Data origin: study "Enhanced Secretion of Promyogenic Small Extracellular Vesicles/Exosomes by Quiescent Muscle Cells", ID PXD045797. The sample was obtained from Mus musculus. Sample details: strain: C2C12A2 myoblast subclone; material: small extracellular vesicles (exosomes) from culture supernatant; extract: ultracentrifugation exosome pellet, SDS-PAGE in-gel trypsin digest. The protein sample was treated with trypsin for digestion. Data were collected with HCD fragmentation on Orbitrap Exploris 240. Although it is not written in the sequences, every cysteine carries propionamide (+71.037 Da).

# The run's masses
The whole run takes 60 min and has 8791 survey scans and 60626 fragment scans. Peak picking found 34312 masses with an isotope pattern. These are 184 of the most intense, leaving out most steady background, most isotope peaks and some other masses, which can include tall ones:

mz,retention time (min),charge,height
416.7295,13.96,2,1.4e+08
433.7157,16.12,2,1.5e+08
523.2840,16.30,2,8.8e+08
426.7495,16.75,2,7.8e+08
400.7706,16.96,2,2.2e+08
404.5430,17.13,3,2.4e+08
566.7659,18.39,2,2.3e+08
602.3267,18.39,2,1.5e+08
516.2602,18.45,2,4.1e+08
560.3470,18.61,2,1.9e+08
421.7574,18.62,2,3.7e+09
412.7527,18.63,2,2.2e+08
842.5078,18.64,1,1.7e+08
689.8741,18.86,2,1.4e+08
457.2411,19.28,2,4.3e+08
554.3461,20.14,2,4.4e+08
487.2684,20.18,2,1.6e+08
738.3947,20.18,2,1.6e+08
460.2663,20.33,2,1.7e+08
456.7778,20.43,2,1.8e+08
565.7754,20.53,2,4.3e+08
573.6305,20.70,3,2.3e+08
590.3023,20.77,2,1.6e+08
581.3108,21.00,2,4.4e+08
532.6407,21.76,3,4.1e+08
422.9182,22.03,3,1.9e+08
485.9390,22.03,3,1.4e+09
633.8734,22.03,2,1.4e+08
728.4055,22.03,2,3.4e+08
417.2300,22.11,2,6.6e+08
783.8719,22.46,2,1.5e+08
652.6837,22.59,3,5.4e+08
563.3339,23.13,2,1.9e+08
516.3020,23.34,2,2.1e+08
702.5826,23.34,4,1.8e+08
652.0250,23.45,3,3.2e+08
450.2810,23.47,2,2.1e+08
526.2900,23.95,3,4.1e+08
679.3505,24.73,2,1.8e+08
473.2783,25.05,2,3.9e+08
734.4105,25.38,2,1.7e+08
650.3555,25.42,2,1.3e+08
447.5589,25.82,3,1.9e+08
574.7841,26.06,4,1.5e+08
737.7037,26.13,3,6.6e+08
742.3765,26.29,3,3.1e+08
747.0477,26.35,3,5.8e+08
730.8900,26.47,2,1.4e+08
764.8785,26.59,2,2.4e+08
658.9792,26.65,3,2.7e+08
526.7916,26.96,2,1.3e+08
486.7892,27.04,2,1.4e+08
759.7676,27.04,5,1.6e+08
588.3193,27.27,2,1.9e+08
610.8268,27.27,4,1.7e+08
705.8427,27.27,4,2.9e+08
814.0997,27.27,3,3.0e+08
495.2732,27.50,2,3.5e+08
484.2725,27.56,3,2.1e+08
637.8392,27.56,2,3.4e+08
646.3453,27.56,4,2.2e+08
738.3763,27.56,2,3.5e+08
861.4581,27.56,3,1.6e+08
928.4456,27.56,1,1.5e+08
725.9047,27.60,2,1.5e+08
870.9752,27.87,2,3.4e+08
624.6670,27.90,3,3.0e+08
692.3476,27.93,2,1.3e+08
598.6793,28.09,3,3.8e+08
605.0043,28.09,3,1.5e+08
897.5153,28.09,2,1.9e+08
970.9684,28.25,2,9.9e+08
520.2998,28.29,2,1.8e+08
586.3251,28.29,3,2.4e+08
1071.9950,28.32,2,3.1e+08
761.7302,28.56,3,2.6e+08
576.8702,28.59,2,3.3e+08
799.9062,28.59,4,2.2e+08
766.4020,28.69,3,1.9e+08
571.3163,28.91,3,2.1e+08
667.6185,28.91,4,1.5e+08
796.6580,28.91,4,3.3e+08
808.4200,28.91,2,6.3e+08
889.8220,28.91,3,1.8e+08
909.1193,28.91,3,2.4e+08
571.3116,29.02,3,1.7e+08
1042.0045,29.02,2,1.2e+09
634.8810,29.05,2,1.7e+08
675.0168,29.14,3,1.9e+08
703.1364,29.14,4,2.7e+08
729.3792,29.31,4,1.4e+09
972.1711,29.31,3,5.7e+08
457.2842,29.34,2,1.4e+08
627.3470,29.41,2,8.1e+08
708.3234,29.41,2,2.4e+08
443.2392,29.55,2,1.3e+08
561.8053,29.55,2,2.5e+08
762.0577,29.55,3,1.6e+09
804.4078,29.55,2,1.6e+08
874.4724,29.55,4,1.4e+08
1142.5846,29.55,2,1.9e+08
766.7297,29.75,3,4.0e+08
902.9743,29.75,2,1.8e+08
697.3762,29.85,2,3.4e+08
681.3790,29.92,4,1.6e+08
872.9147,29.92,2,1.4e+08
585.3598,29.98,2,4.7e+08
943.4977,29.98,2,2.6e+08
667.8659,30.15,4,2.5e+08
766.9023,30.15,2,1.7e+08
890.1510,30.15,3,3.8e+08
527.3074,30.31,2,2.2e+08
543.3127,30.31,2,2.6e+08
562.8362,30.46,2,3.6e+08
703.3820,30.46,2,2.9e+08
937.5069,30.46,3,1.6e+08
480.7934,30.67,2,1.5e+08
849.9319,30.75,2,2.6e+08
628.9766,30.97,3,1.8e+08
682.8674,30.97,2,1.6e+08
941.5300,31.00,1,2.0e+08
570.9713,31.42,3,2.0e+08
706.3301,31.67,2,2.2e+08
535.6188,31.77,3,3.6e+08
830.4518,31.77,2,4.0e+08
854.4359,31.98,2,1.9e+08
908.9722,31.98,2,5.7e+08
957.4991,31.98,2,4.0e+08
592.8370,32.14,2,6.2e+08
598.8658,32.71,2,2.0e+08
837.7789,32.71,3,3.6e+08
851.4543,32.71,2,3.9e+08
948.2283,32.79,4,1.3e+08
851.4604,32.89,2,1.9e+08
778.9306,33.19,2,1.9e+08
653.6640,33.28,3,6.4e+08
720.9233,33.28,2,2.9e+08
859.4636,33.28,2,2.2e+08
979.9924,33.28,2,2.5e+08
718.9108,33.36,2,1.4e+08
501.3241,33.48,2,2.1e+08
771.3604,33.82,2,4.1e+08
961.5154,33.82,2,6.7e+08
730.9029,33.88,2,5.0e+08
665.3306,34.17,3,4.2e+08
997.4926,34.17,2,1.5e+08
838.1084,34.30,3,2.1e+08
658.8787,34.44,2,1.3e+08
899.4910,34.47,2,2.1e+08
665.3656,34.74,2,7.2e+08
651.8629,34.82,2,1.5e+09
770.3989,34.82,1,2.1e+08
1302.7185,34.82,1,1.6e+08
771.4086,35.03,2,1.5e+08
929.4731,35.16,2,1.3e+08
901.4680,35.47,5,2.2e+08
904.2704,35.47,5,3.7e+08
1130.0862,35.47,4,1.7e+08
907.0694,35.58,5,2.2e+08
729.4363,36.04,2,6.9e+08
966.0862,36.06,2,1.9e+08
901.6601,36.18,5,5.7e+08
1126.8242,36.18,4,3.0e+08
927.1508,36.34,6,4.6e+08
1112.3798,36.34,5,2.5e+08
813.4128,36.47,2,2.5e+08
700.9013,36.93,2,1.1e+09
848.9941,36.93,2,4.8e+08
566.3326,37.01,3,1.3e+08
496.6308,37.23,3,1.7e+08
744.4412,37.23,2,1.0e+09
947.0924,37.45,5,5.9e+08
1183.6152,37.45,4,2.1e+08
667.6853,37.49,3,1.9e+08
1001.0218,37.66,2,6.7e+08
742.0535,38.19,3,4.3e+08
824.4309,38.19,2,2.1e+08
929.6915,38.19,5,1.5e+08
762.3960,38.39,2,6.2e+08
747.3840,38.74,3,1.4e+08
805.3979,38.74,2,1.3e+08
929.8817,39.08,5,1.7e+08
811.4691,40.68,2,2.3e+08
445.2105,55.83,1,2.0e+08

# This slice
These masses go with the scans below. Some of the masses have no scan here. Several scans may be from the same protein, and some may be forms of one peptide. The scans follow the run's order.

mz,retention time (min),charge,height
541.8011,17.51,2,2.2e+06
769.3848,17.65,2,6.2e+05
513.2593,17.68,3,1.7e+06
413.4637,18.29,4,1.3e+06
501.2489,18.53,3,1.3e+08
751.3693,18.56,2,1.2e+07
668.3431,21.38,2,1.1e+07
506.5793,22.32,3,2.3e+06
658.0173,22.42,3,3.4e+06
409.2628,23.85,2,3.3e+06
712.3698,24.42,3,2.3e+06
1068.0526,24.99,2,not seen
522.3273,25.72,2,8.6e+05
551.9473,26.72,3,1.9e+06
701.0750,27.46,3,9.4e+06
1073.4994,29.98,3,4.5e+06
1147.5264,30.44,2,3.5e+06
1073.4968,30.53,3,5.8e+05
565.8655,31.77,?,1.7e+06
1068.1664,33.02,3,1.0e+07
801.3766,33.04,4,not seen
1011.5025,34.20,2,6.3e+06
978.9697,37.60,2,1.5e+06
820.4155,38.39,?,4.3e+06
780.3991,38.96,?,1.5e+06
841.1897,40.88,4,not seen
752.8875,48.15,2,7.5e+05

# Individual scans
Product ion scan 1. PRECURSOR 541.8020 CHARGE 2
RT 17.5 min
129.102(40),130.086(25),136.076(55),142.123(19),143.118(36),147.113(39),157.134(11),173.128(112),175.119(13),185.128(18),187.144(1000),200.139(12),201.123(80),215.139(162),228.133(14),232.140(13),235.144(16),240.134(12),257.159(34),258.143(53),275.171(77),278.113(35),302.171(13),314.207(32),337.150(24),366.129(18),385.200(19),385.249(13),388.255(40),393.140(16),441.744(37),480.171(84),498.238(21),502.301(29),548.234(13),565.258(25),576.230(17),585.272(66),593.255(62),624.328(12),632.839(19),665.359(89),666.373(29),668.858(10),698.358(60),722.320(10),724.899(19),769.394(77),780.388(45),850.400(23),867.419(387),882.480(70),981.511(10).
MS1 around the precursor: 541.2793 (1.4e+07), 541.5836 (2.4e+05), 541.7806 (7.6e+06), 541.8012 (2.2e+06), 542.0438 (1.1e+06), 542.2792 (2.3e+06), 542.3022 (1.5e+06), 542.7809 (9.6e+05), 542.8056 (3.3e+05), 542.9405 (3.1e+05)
ID: SILALSHEGR (99%)
Peak identities:
173.13: a2
175.12: y1
201.12: b2
232.14: y2
314.21: b3
385.20: y7(2+)
385.25: b4
441.74: y8(2+)
498.24: y4
585.27: y5
698.36: y6
769.39: y7
882.48: y8

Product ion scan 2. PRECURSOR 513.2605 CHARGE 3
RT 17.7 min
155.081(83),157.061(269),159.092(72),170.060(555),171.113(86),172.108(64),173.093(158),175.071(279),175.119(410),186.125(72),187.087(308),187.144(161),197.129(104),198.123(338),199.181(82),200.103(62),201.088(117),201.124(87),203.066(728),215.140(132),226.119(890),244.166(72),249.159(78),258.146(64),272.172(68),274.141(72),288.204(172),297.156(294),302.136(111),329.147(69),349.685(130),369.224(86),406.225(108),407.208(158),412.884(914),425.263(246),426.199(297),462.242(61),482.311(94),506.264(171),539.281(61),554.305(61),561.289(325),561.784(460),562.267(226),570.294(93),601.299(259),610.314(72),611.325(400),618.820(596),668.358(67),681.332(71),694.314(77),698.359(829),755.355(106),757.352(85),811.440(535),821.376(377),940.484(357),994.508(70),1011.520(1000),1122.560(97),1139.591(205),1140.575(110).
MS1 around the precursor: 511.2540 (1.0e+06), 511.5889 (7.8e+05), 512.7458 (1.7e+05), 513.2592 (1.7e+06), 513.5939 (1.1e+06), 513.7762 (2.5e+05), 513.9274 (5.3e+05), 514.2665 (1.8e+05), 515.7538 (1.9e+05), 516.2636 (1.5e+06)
ID: SDVPQAEISGEHLR (99%)
Peak identities:
172.11: internal QA-CO
173.09: internal AE-CO
175.07: a2
175.12: y1
197.13: internal VP
198.12: internal PQ-CO
200.10: internal QA
201.09: internal AE
201.12: internal IS
203.07: b2
226.12: internal PQ
258.15: internal ISG
274.14: a3
288.20: y2
297.16: internal PQA
302.14: b3
329.15: internal QAE
349.69: y6(2+)
406.23: y7(2+)
412.88: y11(3+)
425.26: y3
426.20: internal PQAE
506.26: y9(2+)
539.28: internal PQAEI
554.31: y4
561.29: y10-H2O(2+)
561.78: y10-NH3(2+)
570.29: y10(2+)
611.33: y5
618.82: y11(2+)
668.36: y12(2+)
681.33: y6-NH3
698.36: y6
811.44: y7
940.48: y8
1011.52: y9
1122.56: y10-NH3
1139.59: y10

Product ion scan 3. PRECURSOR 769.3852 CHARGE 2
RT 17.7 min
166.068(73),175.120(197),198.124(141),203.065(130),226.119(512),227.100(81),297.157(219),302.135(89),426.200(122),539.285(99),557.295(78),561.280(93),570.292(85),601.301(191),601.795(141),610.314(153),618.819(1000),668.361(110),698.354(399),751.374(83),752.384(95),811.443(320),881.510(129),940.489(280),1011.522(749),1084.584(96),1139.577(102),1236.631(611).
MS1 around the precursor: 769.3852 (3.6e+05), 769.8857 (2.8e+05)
The same neutral mass as scan 2, at another charge and at about the same time. The peaks in common include that scan's y6, y7, y8, y9, y10, y10(2+), y11(2+) and y12(2+).
ID: SDVPQAEISGEHLR (99%)
Peak identities:
175.12: y1
198.12: internal PQ-CO
203.07: b2
226.12: internal PQ
297.16: internal PQA
302.14: b3
426.20: internal PQAE
539.29: internal PQAEI
561.28: y10-H2O(2+)
570.29: y10(2+)
610.31: y11-NH3(2+)
618.82: y11(2+)
668.36: y12(2+)
698.35: y6
811.44: y7
940.49: y8
1011.52: y9
1139.58: y10
1236.63: y11

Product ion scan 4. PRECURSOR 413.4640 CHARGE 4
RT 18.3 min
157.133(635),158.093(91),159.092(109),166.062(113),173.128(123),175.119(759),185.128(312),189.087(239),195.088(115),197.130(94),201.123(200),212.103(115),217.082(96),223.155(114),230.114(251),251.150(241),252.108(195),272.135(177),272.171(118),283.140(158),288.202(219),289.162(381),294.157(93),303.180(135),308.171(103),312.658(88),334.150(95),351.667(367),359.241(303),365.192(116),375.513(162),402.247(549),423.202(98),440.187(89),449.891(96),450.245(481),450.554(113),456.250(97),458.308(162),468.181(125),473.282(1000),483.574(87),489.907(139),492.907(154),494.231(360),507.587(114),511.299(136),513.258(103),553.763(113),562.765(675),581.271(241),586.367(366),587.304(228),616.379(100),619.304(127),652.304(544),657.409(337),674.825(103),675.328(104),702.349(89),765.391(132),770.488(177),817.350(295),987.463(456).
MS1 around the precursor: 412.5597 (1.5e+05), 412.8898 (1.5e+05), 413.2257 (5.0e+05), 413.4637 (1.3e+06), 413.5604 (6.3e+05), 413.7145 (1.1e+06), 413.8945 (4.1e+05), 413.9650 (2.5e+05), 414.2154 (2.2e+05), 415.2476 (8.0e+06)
ID: LATQLHGIDDHFQR (99%)
Peak identities:
157.13: a2
158.09: y1-NH3
175.12: y1
185.13: b2
294.16: y4(2+)
303.18: y2
308.17: internal LHG
351.67: y5(2+)
375.51: y9(3+)
450.25: y3
492.91: b13(3+)
494.23: y8(2+)
513.26: y13(3+)
553.76: y9-H2O(2+)
562.77: y9(2+)
587.30: y4
619.30: y10(2+)
674.83: b12(2+)
675.33: b12(2+) isotope
817.35: y6
987.46: y8

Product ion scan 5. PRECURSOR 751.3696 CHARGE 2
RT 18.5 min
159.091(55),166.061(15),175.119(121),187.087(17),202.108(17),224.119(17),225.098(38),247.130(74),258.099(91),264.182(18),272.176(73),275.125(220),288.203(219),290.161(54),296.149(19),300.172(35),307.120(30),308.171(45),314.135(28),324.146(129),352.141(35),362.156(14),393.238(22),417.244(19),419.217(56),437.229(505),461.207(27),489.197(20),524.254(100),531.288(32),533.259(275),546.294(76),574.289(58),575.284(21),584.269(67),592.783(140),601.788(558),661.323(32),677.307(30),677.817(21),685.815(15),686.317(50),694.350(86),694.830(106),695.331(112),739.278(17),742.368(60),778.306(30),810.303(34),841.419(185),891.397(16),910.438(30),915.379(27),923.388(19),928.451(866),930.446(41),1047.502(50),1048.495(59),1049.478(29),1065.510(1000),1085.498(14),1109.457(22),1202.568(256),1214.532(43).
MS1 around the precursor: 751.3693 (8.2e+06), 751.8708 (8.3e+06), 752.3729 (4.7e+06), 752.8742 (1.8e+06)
ID: IWHHSFYNELR (99%)
Peak identities:
159.09: imm(W)
175.12: y1
225.10: internal HS
247.13: internal HH-CO
272.18: a2
275.13: internal HH
288.20: y2
296.15: internal WH-CO
300.17: b2
324.15: internal WH
362.16: internal HHS
417.24: y3
419.22: b3-H2O
437.23: b3
461.21: internal WHH
524.25: y8-H2O(2+)
531.29: y4
533.26: y8(2+)
546.29: a4
574.29: b4
592.78: y9-H2O(2+)
601.79: y9(2+)
661.32: b5
686.32: y10-NH3(2+)
694.35: y5
694.83: y10(2+)
695.33: y10(2+) isotope
742.37: precursor-H2O(2+)
841.42: y6
910.44: y7-H2O
928.45: y7
1047.50: y8-H2O
1065.51: y8
1085.50: b8
1202.57: y9
1214.53: b9

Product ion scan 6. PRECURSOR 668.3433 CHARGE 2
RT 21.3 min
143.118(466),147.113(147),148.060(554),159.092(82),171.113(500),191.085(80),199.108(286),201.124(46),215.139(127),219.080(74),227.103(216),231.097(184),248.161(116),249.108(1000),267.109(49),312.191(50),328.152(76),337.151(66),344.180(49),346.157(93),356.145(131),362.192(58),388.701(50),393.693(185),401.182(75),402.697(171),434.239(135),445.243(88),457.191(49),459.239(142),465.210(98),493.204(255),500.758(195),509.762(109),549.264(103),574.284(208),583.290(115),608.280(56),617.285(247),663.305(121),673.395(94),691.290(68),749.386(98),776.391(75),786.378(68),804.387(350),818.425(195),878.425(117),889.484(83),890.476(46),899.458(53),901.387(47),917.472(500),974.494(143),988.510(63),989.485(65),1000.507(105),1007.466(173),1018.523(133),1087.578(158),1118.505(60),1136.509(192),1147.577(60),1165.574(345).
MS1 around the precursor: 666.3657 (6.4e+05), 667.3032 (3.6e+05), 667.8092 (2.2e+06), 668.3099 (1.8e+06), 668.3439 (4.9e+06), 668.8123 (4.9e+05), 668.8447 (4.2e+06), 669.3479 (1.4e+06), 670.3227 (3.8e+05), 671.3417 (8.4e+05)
ID: VAPEEHPTLLTE (80%); something else (20%)
Peak identities:
143.12: a2
148.06: y1
171.11: b2
231.10: y2-H2O
249.11: y2
312.19: internal PTL
344.18: y3-H2O
356.15: internal PEE
362.19: y3
465.21: internal EHPT
493.20: internal PEEH
574.28: y10-H2O(2+)
583.29: y10(2+)
663.31: b6
974.49: b9
1087.58: b10
1165.57: y10

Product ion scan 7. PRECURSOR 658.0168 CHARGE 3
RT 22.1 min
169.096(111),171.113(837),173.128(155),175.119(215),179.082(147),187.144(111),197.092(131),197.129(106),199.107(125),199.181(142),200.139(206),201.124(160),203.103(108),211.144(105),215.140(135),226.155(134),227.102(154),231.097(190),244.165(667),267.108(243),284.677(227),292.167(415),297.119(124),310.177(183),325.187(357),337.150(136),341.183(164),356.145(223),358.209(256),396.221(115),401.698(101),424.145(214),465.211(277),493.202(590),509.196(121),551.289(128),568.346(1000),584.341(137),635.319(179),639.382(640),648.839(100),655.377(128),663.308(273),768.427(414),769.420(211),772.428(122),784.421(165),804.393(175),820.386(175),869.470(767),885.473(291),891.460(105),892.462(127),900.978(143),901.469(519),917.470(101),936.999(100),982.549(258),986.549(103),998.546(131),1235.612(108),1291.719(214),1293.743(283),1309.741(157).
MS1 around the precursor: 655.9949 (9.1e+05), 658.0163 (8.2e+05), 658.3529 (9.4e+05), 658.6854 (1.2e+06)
ID: VAPEEHP(ox)TLLTEAPLNPK (70%); something else (30%)
Peak identities:
169.10: internal AP
171.11: b2
187.14: internal TL-CO
197.13: internal TL-H2O
199.11: internal PE-CO
203.10: internal TE-CO
211.14: internal PL
215.14: internal TL
226.16: y2-H2O
227.10: internal PE
231.10: internal TE
244.17: y2
267.11: internal EH
284.68: y5(2+)
325.19: internal PLN
341.18: y3-NH3
356.15: internal PEE
358.21: y3
493.20: internal PEEH
509.20: internal EEHP(ox)
568.35: y5
635.32: a6
639.38: y6
655.38: y12(2+)
663.31: b6
768.43: y7
869.47: y8
892.46: y16-H2O(2+)
901.47: y16(2+)
937.00: y17(2+)
982.55: y9
1291.72: y12-H2O
1309.74: y12

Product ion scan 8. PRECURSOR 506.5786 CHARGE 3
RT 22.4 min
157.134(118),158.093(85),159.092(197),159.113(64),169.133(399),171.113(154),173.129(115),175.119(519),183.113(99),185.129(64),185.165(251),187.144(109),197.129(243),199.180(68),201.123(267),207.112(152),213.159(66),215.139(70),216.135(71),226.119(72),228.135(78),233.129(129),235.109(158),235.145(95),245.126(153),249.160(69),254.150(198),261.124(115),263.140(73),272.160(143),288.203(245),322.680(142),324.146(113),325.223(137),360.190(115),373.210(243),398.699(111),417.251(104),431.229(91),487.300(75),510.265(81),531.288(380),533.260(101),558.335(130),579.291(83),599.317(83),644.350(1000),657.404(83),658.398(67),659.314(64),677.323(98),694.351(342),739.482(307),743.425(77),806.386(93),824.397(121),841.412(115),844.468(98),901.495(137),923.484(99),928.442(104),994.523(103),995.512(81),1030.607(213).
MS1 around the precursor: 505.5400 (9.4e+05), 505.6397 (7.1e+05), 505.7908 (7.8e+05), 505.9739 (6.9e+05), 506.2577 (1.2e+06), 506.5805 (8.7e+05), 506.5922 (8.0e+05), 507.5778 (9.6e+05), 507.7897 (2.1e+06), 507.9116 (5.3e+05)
Relative to scan 5, this peptide measures about 15.99 Da heavier. Shared peaks include scan 5's y1, y2, y3, y4, y5, y6, y7 and y8(2+). Moved by the same mass: scan 5's b5 to 677.32.
ID: IW(ox)HHSFYNELR (60%); IWH(ox)HSFYNELR (15%); something else (25%)
Peak identities (top candidate):
158.09: y1-NH3
159.09: imm(W)
175.12: y1
288.20: y2
417.25: y3
531.29: y4
533.26: y8(2+)
659.31: b5-H2O
677.32: b5
694.35: y5
806.39: b6-H2O
824.40: b6
841.41: y6
928.44: y7

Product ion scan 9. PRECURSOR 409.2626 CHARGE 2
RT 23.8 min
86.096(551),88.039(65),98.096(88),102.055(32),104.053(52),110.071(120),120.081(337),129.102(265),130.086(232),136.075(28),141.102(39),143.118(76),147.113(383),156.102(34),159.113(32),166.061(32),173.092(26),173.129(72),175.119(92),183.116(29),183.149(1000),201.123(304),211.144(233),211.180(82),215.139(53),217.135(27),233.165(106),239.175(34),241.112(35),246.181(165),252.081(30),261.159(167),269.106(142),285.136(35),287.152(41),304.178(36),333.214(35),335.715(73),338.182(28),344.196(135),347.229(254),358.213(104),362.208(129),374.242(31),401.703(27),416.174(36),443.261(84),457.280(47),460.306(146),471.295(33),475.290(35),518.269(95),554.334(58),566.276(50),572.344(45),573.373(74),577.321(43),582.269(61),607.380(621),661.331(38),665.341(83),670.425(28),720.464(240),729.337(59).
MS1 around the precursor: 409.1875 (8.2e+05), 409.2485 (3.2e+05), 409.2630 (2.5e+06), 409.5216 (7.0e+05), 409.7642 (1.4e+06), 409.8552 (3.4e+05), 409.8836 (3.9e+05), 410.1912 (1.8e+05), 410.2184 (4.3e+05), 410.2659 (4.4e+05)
ID: PIFITVK (99%)
Peak identities:
86.10: imm(L/I)
120.08: imm(F)
129.10: y1-H2O
130.09: y1-NH3
147.11: y1
173.13: internal TV-CO
183.15: a2
201.12: internal TV
211.14: b2
215.14: internal IT
233.17: internal IF-CO
246.18: y2
261.16: internal IF
344.20: internal FIT-H2O
347.23: y3
358.21: b3
362.21: internal FIT
374.24: internal IFI
471.30: b4
475.29: internal IFIT
554.33: b5-H2O
572.34: b5
607.38: y5
720.46: y6

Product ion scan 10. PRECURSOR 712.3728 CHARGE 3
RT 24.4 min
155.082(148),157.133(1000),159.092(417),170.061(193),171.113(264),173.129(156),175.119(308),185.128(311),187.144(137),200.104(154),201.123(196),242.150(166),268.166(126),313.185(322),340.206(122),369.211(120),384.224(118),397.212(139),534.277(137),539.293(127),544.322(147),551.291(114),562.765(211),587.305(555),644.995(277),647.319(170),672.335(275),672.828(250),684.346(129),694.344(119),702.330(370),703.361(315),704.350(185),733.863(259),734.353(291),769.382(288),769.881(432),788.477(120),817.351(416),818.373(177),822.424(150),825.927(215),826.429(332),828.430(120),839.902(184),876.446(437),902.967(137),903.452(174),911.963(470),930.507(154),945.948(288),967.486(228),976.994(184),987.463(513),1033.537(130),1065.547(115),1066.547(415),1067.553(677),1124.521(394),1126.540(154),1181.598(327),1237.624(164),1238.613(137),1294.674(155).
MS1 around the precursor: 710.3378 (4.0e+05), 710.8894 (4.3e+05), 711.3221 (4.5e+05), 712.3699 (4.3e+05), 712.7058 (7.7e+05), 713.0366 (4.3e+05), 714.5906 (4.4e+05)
Against scan 4, the neutral mass is about 484.27 Da heavier. Recurring here: that scan's y1, y4, y6, y8 and y9(2+).
ID: ALQATLATQLHGIDDHFQR (99%)
Peak identities:
157.13: a2
171.11: internal GI
175.12: y1
185.13: b2
200.10: internal QA
242.15: internal LQ
313.19: b3
384.22: b4
562.77: y9(2+)
587.31: y4
702.33: y5
733.86: y12(2+)
769.38: y13(2+)
769.88: y13(2+) isotope
817.35: y6
825.93: y14(2+)
826.43: y14(2+) isotope
876.45: y15(2+)
902.97: y16-H2O(2+)
903.45: y16-NH3(2+)
911.96: y16(2+)
967.49: y17-NH3(2+)
987.46: y8
1124.52: y9
1237.62: y10

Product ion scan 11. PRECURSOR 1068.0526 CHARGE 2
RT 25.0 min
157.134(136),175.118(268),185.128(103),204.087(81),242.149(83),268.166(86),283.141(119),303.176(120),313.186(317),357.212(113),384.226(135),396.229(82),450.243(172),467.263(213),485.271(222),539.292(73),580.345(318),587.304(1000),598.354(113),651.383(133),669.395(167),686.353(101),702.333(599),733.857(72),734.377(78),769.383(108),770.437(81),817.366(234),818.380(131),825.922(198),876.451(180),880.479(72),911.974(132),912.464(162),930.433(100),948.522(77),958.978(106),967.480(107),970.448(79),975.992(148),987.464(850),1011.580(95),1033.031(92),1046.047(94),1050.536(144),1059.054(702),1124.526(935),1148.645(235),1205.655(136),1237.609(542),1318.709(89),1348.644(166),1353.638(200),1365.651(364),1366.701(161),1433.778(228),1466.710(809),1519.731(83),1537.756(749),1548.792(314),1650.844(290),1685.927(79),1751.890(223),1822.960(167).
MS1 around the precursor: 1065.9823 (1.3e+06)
The same neutral mass as scan 10, in a different charge state. Recurring here: that scan's y8, y9, y10, y12(2+), y13(2+), y14(2+), y15(2+) and y16(2+).
ID: ALQATLATQLHGIDDHFQR (99%)
Peak identities:
157.13: a2
175.12: y1
185.13: b2
242.15: internal LQ
303.18: y2
313.19: b3
357.21: internal ATLA
384.23: b4
450.24: y3
467.26: b5-H2O
485.27: b5
580.35: b6-H2O
587.30: y4
598.35: b6
651.38: b7-H2O
669.40: b7
702.33: y5
733.86: y12(2+)
769.38: y13(2+)
770.44: b8
817.37: y6
825.92: y14(2+)
876.45: y15(2+)
880.48: b9-H2O
911.97: y16(2+)
930.43: y7
967.48: y17-NH3(2+)
970.45: y8-NH3
975.99: y17(2+)
987.46: y8
1011.58: b10
1059.05: precursor-H2O(2+)
1124.53: y9
1148.65: b11
1205.66: b12
1237.61: y10
1348.64: y11-NH3
1365.65: y11
1433.78: b14
1466.71: y12
1519.73: y13-H2O
1537.76: y13
1548.79: b15
1650.84: y14
1751.89: y15

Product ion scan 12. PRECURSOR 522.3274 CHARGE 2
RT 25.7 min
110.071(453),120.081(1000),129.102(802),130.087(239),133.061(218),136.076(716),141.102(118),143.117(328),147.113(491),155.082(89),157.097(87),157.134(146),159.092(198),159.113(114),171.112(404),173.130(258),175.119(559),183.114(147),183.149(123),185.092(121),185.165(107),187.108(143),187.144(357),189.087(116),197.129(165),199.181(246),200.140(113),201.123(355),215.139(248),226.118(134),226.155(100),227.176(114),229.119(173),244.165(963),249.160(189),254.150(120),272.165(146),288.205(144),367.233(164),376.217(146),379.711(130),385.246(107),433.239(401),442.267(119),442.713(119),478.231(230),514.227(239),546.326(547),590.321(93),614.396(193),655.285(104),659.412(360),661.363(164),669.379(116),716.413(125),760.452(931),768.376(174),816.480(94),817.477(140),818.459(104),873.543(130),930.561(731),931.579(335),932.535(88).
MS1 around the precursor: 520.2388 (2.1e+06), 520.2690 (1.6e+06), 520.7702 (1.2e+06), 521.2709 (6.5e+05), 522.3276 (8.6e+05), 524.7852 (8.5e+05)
ID: IGITILGTGAK (99%)
Peak identities:
129.10: y1-H2O
130.09: y1-NH3
143.12: a2
147.11: y1
171.11: b2
200.14: y2-H2O
201.12: y2-NH3
367.23: b4-H2O
376.22: y4
385.25: b4
433.24: y5
546.33: y6
659.41: y7
760.45: y8
873.54: y9
930.56: y10

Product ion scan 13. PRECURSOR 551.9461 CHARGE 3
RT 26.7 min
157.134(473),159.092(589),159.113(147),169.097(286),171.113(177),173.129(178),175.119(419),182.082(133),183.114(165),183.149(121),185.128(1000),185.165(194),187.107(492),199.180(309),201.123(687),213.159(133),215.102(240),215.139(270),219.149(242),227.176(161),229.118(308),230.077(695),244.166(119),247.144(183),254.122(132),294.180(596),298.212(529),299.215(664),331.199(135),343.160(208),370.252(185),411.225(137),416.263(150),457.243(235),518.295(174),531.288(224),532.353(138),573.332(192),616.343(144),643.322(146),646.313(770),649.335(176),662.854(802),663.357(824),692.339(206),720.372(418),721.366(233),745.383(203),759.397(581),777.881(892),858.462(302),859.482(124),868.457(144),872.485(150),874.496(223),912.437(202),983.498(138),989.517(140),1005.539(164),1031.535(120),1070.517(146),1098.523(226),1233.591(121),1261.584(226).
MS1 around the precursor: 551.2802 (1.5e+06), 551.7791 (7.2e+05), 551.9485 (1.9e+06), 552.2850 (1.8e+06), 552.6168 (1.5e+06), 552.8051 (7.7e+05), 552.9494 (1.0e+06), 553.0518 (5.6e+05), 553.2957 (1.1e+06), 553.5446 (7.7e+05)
ID: VDDVRPEVTWYFK (99%)
Peak identities:
159.09: imm(W)
187.11: a2
215.10: b2
294.18: y2
457.24: y3
643.32: y4
662.85: y10(2+)
663.36: y10(2+) isotope
720.37: y11(2+)
777.88: y12(2+)
Probably co-isolated: DNLIDDLQR (2+), giving y1 175.12, b2 230.08, b3 343.16, y3 416.26, y4 531.29, y5 646.31, y6 759.40, y7 872.49

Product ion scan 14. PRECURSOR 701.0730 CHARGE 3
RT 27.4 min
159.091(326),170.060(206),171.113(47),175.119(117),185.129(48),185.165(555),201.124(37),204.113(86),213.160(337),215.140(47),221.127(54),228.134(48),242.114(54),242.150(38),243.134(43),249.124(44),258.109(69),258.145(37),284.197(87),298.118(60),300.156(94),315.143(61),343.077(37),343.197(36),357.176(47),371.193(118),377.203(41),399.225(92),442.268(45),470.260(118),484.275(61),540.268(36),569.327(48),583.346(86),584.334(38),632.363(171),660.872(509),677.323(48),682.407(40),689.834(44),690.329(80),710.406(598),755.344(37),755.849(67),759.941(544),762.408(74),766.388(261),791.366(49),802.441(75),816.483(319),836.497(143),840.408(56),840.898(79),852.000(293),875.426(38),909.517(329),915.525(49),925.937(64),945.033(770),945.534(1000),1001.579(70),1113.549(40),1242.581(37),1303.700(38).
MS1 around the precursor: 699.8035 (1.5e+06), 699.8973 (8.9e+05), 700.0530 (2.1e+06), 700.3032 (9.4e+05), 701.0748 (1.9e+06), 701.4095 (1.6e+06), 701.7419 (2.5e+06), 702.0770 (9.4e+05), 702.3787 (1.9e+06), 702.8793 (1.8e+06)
ID: VLADALVVGPSSRPPPGLSLR (99%)
Peak identities:
171.11: internal GL
175.12: y1
185.13: internal LA
185.17: a2
201.12: internal LS
213.16: b2
242.11: internal GPS
258.11: internal ADA
258.15: internal GLS
284.20: b3
300.16: internal LAD
371.19: internal LADA
399.23: b4
442.27: a5
470.26: b5
583.35: b6
632.36: y12(2+)
660.87: y13(2+)
682.41: b7
710.41: y14(2+)
759.94: y15(2+)
816.48: y16(2+)
836.50: y8
852.00: y17(2+)
909.52: y18(2+)
945.03: y19(2+)
945.53: y19(2+) isotope
1001.58: y20(2+)
1303.70: y13-NH3

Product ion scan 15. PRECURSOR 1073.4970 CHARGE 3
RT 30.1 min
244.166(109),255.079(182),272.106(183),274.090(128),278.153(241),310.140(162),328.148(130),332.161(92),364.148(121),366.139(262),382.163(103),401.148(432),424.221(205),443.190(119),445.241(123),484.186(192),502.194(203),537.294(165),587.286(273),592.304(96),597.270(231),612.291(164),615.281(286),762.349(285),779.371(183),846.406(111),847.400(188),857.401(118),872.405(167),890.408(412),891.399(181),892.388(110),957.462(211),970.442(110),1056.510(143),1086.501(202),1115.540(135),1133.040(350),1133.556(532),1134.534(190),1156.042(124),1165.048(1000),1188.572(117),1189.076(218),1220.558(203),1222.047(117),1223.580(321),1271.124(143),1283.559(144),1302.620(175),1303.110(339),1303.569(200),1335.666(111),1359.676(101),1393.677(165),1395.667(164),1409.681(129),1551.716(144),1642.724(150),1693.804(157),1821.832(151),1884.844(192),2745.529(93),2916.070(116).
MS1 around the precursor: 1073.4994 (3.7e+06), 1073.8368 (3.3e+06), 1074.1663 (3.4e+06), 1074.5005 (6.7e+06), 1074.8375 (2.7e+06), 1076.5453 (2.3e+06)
ID: CPETLFQPSFIGM(ox)ESAGIHETTYNSIMK (99%)
Peak identities:
272.11: b2
278.15: y2
310.14: internal PET-H2O
328.15: internal PET
332.16: internal PSF
401.15: b3
445.24: internal PSFI
484.19: b4-H2O
502.19: b4
587.29: a5
592.30: y5
597.27: b5-H2O
612.29: y10(2+)
615.28: b5
762.35: b6
872.41: b7-H2O
890.41: b7
957.46: y8
970.44: b8-NH3
1086.50: y9
1133.04: y21-CH4SO(2+)
1156.04: y21-H2O(2+)
1165.05: y21(2+)
1220.56: y22-NH3(2+)
1223.58: y10
1302.62: y23(2+)
1393.68: y12
1409.68: y25(2+)
1551.72: y14
1884.84: y17

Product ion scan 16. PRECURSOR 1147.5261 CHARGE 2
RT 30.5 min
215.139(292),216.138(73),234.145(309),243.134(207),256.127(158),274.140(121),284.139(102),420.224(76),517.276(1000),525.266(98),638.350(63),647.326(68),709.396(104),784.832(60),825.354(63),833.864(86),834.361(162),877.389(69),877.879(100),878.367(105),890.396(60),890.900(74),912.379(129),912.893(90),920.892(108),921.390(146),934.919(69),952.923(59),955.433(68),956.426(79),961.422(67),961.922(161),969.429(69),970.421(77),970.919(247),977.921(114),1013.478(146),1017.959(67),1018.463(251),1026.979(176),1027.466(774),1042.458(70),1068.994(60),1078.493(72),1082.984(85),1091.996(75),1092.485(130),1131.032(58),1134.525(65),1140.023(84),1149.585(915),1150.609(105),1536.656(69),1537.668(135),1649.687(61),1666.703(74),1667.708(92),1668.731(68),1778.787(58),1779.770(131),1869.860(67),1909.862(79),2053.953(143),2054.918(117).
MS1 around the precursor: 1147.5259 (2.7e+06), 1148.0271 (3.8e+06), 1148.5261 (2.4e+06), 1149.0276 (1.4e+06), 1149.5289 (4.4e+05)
ID: no peptide assigned

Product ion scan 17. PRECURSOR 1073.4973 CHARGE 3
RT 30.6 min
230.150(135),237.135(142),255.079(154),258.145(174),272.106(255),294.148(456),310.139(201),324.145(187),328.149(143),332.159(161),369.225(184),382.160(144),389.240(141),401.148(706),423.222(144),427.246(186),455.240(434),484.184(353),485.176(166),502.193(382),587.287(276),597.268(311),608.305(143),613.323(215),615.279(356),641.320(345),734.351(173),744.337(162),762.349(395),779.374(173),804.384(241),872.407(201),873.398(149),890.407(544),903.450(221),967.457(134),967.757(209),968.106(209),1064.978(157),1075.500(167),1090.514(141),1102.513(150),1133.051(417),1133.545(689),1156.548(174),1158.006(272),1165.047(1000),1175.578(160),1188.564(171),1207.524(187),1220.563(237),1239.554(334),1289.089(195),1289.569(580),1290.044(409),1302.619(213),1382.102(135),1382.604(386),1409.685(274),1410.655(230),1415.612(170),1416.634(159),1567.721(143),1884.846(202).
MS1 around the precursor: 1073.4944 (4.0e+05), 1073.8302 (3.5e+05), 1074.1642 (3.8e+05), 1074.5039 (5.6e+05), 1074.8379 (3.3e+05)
Same precursor as scan 15. A modification may sit on another residue here, which would move the fragments between the two sites. Recurring here: scan 15's b3, b4, b5, b6, b7, y17, y21(2+) and y23(2+).
ID: CPETLFQPSFIGMESAGIHETTYNSIM(ox)K (99%)
Peak identities:
230.15: y2-CH4SO
272.11: b2
294.15: y2
310.14: internal PET-H2O
328.15: internal PET
332.16: internal PSF
401.15: b3
484.18: b4-H2O
502.19: b4
587.29: a5
597.27: b5-H2O
608.31: y5
615.28: b5
734.35: a6
744.34: b6-H2O
762.35: b6
872.41: y7
890.41: b7
1102.51: y9
1133.05: y21-CH4SO(2+)
1133.55: y21-CH4SO(2+) isotope
1165.05: y21(2+)
1220.56: y22-NH3(2+)
1239.55: y10
1302.62: y23(2+)
1409.69: y12
1567.72: y14
1884.85: y17

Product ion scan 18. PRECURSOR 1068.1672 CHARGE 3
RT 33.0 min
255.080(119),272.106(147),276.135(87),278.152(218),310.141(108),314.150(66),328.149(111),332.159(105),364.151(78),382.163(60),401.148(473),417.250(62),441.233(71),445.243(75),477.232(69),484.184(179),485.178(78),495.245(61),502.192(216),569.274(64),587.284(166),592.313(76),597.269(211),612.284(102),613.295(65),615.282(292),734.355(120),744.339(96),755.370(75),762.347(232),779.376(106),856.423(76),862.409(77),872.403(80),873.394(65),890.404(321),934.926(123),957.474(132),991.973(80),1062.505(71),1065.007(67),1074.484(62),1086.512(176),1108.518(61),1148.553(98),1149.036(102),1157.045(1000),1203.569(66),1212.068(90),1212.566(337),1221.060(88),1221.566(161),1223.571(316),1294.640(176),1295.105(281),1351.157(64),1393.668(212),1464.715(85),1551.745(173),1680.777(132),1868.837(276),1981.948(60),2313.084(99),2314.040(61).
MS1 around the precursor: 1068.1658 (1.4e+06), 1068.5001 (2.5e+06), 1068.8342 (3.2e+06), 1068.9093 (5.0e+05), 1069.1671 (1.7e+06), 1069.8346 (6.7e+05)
Against scan 15, the neutral mass is about 15.99 Da lighter. The peaks in common include scan 15's y2, y5, y8, y9, y10, y10(2+), y12 and y14. Shifted by that mass, divided by the ion's charge: scan 15's y17 to 1868.84, y21(2+) to 1157.05.
ID: CPETLFQPSFIGMESAGIHETTYNSIMK (99%)
Peak identities:
272.11: b2
276.14: internal FQ
278.15: y2
310.14: internal PET-H2O
314.15: internal PSF-H2O
328.15: internal PET
332.16: internal PSF
401.15: b3
441.23: internal PETL
445.24: internal PSFI
484.18: b4-H2O
502.19: b4
587.28: a5
592.31: y5
597.27: b5-H2O
612.28: y10(2+)
615.28: b5
734.36: a6
744.34: b6-H2O
755.37: y6
762.35: b6
856.42: y7
862.41: a7
872.40: b7-H2O
873.39: b7-NH3
890.40: b7
934.93: y17(2+)
957.47: y8
1062.51: precursor-NH3(3+)
1065.01: y19(2+)
1074.48: b9
1086.51: y9
1108.52: y20(2+)
1148.55: y21-NH3(2+)
1157.05: y21(2+)
1203.57: b10-H2O
1212.07: y22-H2O(2+)
1212.57: y22-NH3(2+)
1221.06: y22(2+)
1221.57: b10
1223.57: y10
1351.16: y24(2+)
1393.67: y12
1464.72: y13
1551.75: y14
1680.78: y15
1868.84: y17
1981.95: y18
2313.08: y21

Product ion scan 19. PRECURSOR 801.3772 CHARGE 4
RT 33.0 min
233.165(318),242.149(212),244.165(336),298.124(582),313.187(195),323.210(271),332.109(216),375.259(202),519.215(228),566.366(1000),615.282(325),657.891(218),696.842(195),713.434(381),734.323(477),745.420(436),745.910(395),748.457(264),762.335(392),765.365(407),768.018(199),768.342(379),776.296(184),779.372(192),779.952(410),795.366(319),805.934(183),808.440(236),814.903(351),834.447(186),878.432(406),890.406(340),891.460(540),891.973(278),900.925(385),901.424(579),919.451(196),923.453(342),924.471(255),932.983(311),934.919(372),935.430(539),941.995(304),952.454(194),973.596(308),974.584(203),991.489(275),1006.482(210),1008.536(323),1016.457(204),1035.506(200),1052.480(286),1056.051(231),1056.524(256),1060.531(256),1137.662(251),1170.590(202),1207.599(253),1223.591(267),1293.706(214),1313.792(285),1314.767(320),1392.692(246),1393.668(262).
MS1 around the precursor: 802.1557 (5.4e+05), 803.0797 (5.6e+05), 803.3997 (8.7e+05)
The same neutral mass as scan 18, at another charge and at about the same time. Recurring here: that scan's b5, b6, b7, y10, y12 and y17(2+).
ID: CPETLFQPSFIGMESAGIHETTYNSIMK (90%)
Peak identities:
615.28: b5
762.34: b6
890.41: b7
934.92: y17(2+)
991.49: y18(2+)
1223.59: y10
1392.69: y25-H2O(2+)
1393.67: y12

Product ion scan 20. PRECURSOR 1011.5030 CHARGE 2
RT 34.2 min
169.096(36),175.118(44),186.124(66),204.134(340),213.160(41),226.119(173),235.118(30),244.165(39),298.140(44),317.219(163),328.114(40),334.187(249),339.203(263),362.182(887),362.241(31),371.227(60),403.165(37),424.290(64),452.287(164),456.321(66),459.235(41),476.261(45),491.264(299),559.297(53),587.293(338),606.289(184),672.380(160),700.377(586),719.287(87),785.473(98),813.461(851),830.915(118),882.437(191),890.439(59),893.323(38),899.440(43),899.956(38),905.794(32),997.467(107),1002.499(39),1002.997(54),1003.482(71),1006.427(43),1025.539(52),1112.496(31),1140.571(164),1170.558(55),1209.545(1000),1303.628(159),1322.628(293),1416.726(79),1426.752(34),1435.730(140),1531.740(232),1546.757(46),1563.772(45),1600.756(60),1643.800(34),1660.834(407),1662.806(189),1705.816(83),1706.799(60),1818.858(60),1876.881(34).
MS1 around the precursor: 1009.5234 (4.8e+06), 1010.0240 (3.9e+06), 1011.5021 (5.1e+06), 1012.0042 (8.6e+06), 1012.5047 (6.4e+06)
ID: (pyro)-QLHPQLLPDDYLDCLGK (99%)
Peak identities:
186.12: y2-H2O
204.13: y2
226.12: internal PQ
235.12: internal HP
317.22: y3
328.11: internal PDD
334.19: a3
339.20: internal PQL
362.18: b3
403.17: internal LDC
452.29: internal PQLL
459.24: b4
476.26: internal LHPQ
491.26: y4
559.30: a5
587.29: b5
606.29: y5
672.38: a6
700.38: b6
719.29: internal PDDYLD
813.46: b7
830.92: y14(2+)
882.44: y7
890.44: y15-H2O(2+)
899.44: y15(2+)
997.47: y8
1002.50: precursor-H2O(2+)
1003.00: precursor-NH3(2+)
1025.54: b9
1112.50: y9
1140.57: b10
1209.55: y10
1303.63: b11
1322.63: y11
1416.73: b12
1531.74: b13
1546.76: y13-NH3
1563.77: y13
1643.80: y14-NH3
1660.83: y14
1818.86: b15

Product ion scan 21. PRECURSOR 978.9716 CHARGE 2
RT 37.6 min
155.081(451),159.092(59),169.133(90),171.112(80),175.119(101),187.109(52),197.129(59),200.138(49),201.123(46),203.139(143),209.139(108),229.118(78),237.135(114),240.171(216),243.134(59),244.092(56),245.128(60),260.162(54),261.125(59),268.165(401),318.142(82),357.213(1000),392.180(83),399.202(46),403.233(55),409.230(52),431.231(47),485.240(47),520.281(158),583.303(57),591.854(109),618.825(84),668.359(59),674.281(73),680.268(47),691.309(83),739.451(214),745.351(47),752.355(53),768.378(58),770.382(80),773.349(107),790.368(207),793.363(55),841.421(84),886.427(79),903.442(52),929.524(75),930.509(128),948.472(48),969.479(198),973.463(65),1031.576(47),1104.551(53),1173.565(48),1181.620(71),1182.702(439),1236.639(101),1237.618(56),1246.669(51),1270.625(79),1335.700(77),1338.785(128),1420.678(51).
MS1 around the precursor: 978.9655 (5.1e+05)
ID: DLYANNVLSGGTTMYPGIA (99%)
Peak identities:
201.12: a2
203.14: y2
229.12: b2
260.16: y3
268.17: internal PGI
318.14: internal YPG
357.21: y4
392.18: b3
431.23: internal YPGI
520.28: y5
674.28: b6-NH3
691.31: b6
752.36: y7
773.35: b7-NH3
790.37: b7
886.43: b8-NH3
903.44: b8
973.46: b9-NH3
1104.55: b11

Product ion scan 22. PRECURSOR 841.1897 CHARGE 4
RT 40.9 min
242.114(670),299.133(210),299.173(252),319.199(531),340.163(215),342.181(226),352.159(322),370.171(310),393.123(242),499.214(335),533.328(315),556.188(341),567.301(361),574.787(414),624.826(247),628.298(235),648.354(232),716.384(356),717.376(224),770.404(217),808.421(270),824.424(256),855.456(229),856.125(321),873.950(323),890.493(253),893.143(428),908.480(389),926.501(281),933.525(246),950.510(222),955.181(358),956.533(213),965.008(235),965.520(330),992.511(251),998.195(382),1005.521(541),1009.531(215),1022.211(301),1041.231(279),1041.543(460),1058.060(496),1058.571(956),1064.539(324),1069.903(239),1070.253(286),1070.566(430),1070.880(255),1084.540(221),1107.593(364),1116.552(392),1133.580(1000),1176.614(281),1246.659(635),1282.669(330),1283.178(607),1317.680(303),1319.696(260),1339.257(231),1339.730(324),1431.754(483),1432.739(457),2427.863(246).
ID: GPSGAESVIGGVHVWLAEAINALQDNKDTLTAK (99%)
Peak identities:
242.11: b3
299.13: b4
299.17: internal AIN
319.20: y3
352.16: b5-H2O
370.17: b5
499.21: b6
533.33: y5
567.30: y10(2+)
574.79: b13(2+)
648.35: y6
716.38: y13(2+)
717.38: b15(2+)
808.42: y15(2+)
855.46: y24(3+)
873.95: b18(2+)
890.49: y8
893.14: y25(3+)
908.48: y17(2+)
955.18: y27(3+)
965.01: y18(2+)
998.20: y28(3+)
1005.52: y9
1058.06: y19(2+)
1069.90: y31(3+)
1107.59: y20(2+)
1116.55: y10-NH3
1133.58: y10
1246.66: y11
1282.67: y24(2+)
1283.18: y24(2+) isotope
1317.68: y12
1431.75: y13

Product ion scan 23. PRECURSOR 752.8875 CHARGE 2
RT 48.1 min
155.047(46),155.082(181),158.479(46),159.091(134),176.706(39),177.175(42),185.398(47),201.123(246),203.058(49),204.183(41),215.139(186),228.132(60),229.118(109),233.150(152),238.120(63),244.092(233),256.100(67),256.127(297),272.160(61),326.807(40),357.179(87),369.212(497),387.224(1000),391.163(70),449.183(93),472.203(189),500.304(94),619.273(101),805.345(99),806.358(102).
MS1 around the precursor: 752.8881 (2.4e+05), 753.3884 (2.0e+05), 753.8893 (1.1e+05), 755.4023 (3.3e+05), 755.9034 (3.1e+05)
ID: DIQDFWISLPGTL (99%)
Peak identities:
155.08: internal PG
159.09: imm(W)
201.12: a2
215.14: y2-H2O
229.12: b2
233.15: y2
238.12: internal PGT-H2O
244.09: internal QD
256.13: internal PGT
272.16: y3-H2O
357.18: b3
369.21: y4-H2O
387.22: y4
391.16: internal QDF
449.18: internal DFW
472.20: b4
500.30: y5
619.27: b5
805.35: b6

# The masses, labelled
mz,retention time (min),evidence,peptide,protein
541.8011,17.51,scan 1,SILALSHEGR,Ptgfrn
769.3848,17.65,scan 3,SDVPQAEISGEHLR,Gpc1
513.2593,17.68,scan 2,SDVPQAEISGEHLR,Gpc1
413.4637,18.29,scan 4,LATQLHGIDDHFQR,Gpc1
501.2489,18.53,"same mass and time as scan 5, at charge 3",IWHHSFYNELR,Acta2 (or a close relative)
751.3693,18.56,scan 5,IWHHSFYNELR,Acta2 (or a close relative)
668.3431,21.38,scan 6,VAPEEHPTLLTE (uncertain),"Acta2 (or a close relative), if the peptide is right"
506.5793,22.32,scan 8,IW(ox)HHSFYNELR (uncertain),"Acta2 (or a close relative), if the peptide is right"
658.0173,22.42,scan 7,VAPEEHP(ox)TLLTEAPLNPK (uncertain),"Acta2 (or a close relative), if the peptide is right"
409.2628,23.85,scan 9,PIFITVK,Ptgfrn
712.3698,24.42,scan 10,ALQATLATQLHGIDDHFQR,Gpc1
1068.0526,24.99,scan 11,ALQATLATQLHGIDDHFQR,Gpc1
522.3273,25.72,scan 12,IGITILGTGAK,Aacs
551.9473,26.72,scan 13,VDDVRPEVTWYFK,Ptgfrn
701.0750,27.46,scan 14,VLADALVVGPSSRPPPGLSLR,Ptgfrn
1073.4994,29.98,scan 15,CPETLFQPSFIGM(ox)ESAGIHETTYNSIMK,Acta2 (or a close relative)
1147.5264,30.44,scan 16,unassigned,-
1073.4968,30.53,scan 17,CPETLFQPSFIGMESAGIHETTYNSIM(ox)K,Acta2 (or a close relative)
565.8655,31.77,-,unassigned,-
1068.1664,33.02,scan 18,CPETLFQPSFIGMESAGIHETTYNSIMK,Acta2 (or a close relative)
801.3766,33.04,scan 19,CPETLFQPSFIGMESAGIHETTYNSIMK,Acta2 (or a close relative)
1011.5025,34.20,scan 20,(pyro)-QLHPQLLPDDYLDCLGK,Gpc1
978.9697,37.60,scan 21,DLYANNVLSGGTTMYPGIA,Acta2 (or a close relative)
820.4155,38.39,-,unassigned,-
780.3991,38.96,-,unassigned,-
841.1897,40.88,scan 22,GPSGAESVIGGVHVWLAEAINALQDNKDTLTAK,Gpc1
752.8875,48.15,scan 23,DIQDFWISLPGTL,Gpc1

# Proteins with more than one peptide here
- Scans 1, 9, 13 and 14: 4 peptides of Prostaglandin F2 receptor negative regulator (Ptgfrn, Q9WV91). These scans cover residues 140-160, 195-204, 306-318 and 816-822 of its 879 residues.
- Scans 2, 3, 4, 10, 11, 20, 22 and 23: 6 peptides of Glypican-1 (Gpc1, Q9QZF2). These scans cover residues 47-60, 95-113, 177-193, 305-337 and 387-399 of its 557 residues.
- Scans 5, 15, 17, 18, 19 and 21: 3 peptides of Actin, aortic smooth muscle (Acta2, P62737). These scans cover residues 87-97, 259-286 and 294-312 of its 377 residues. Each could also come from a close relative. Scans 6, 7 and 8 may belong here too.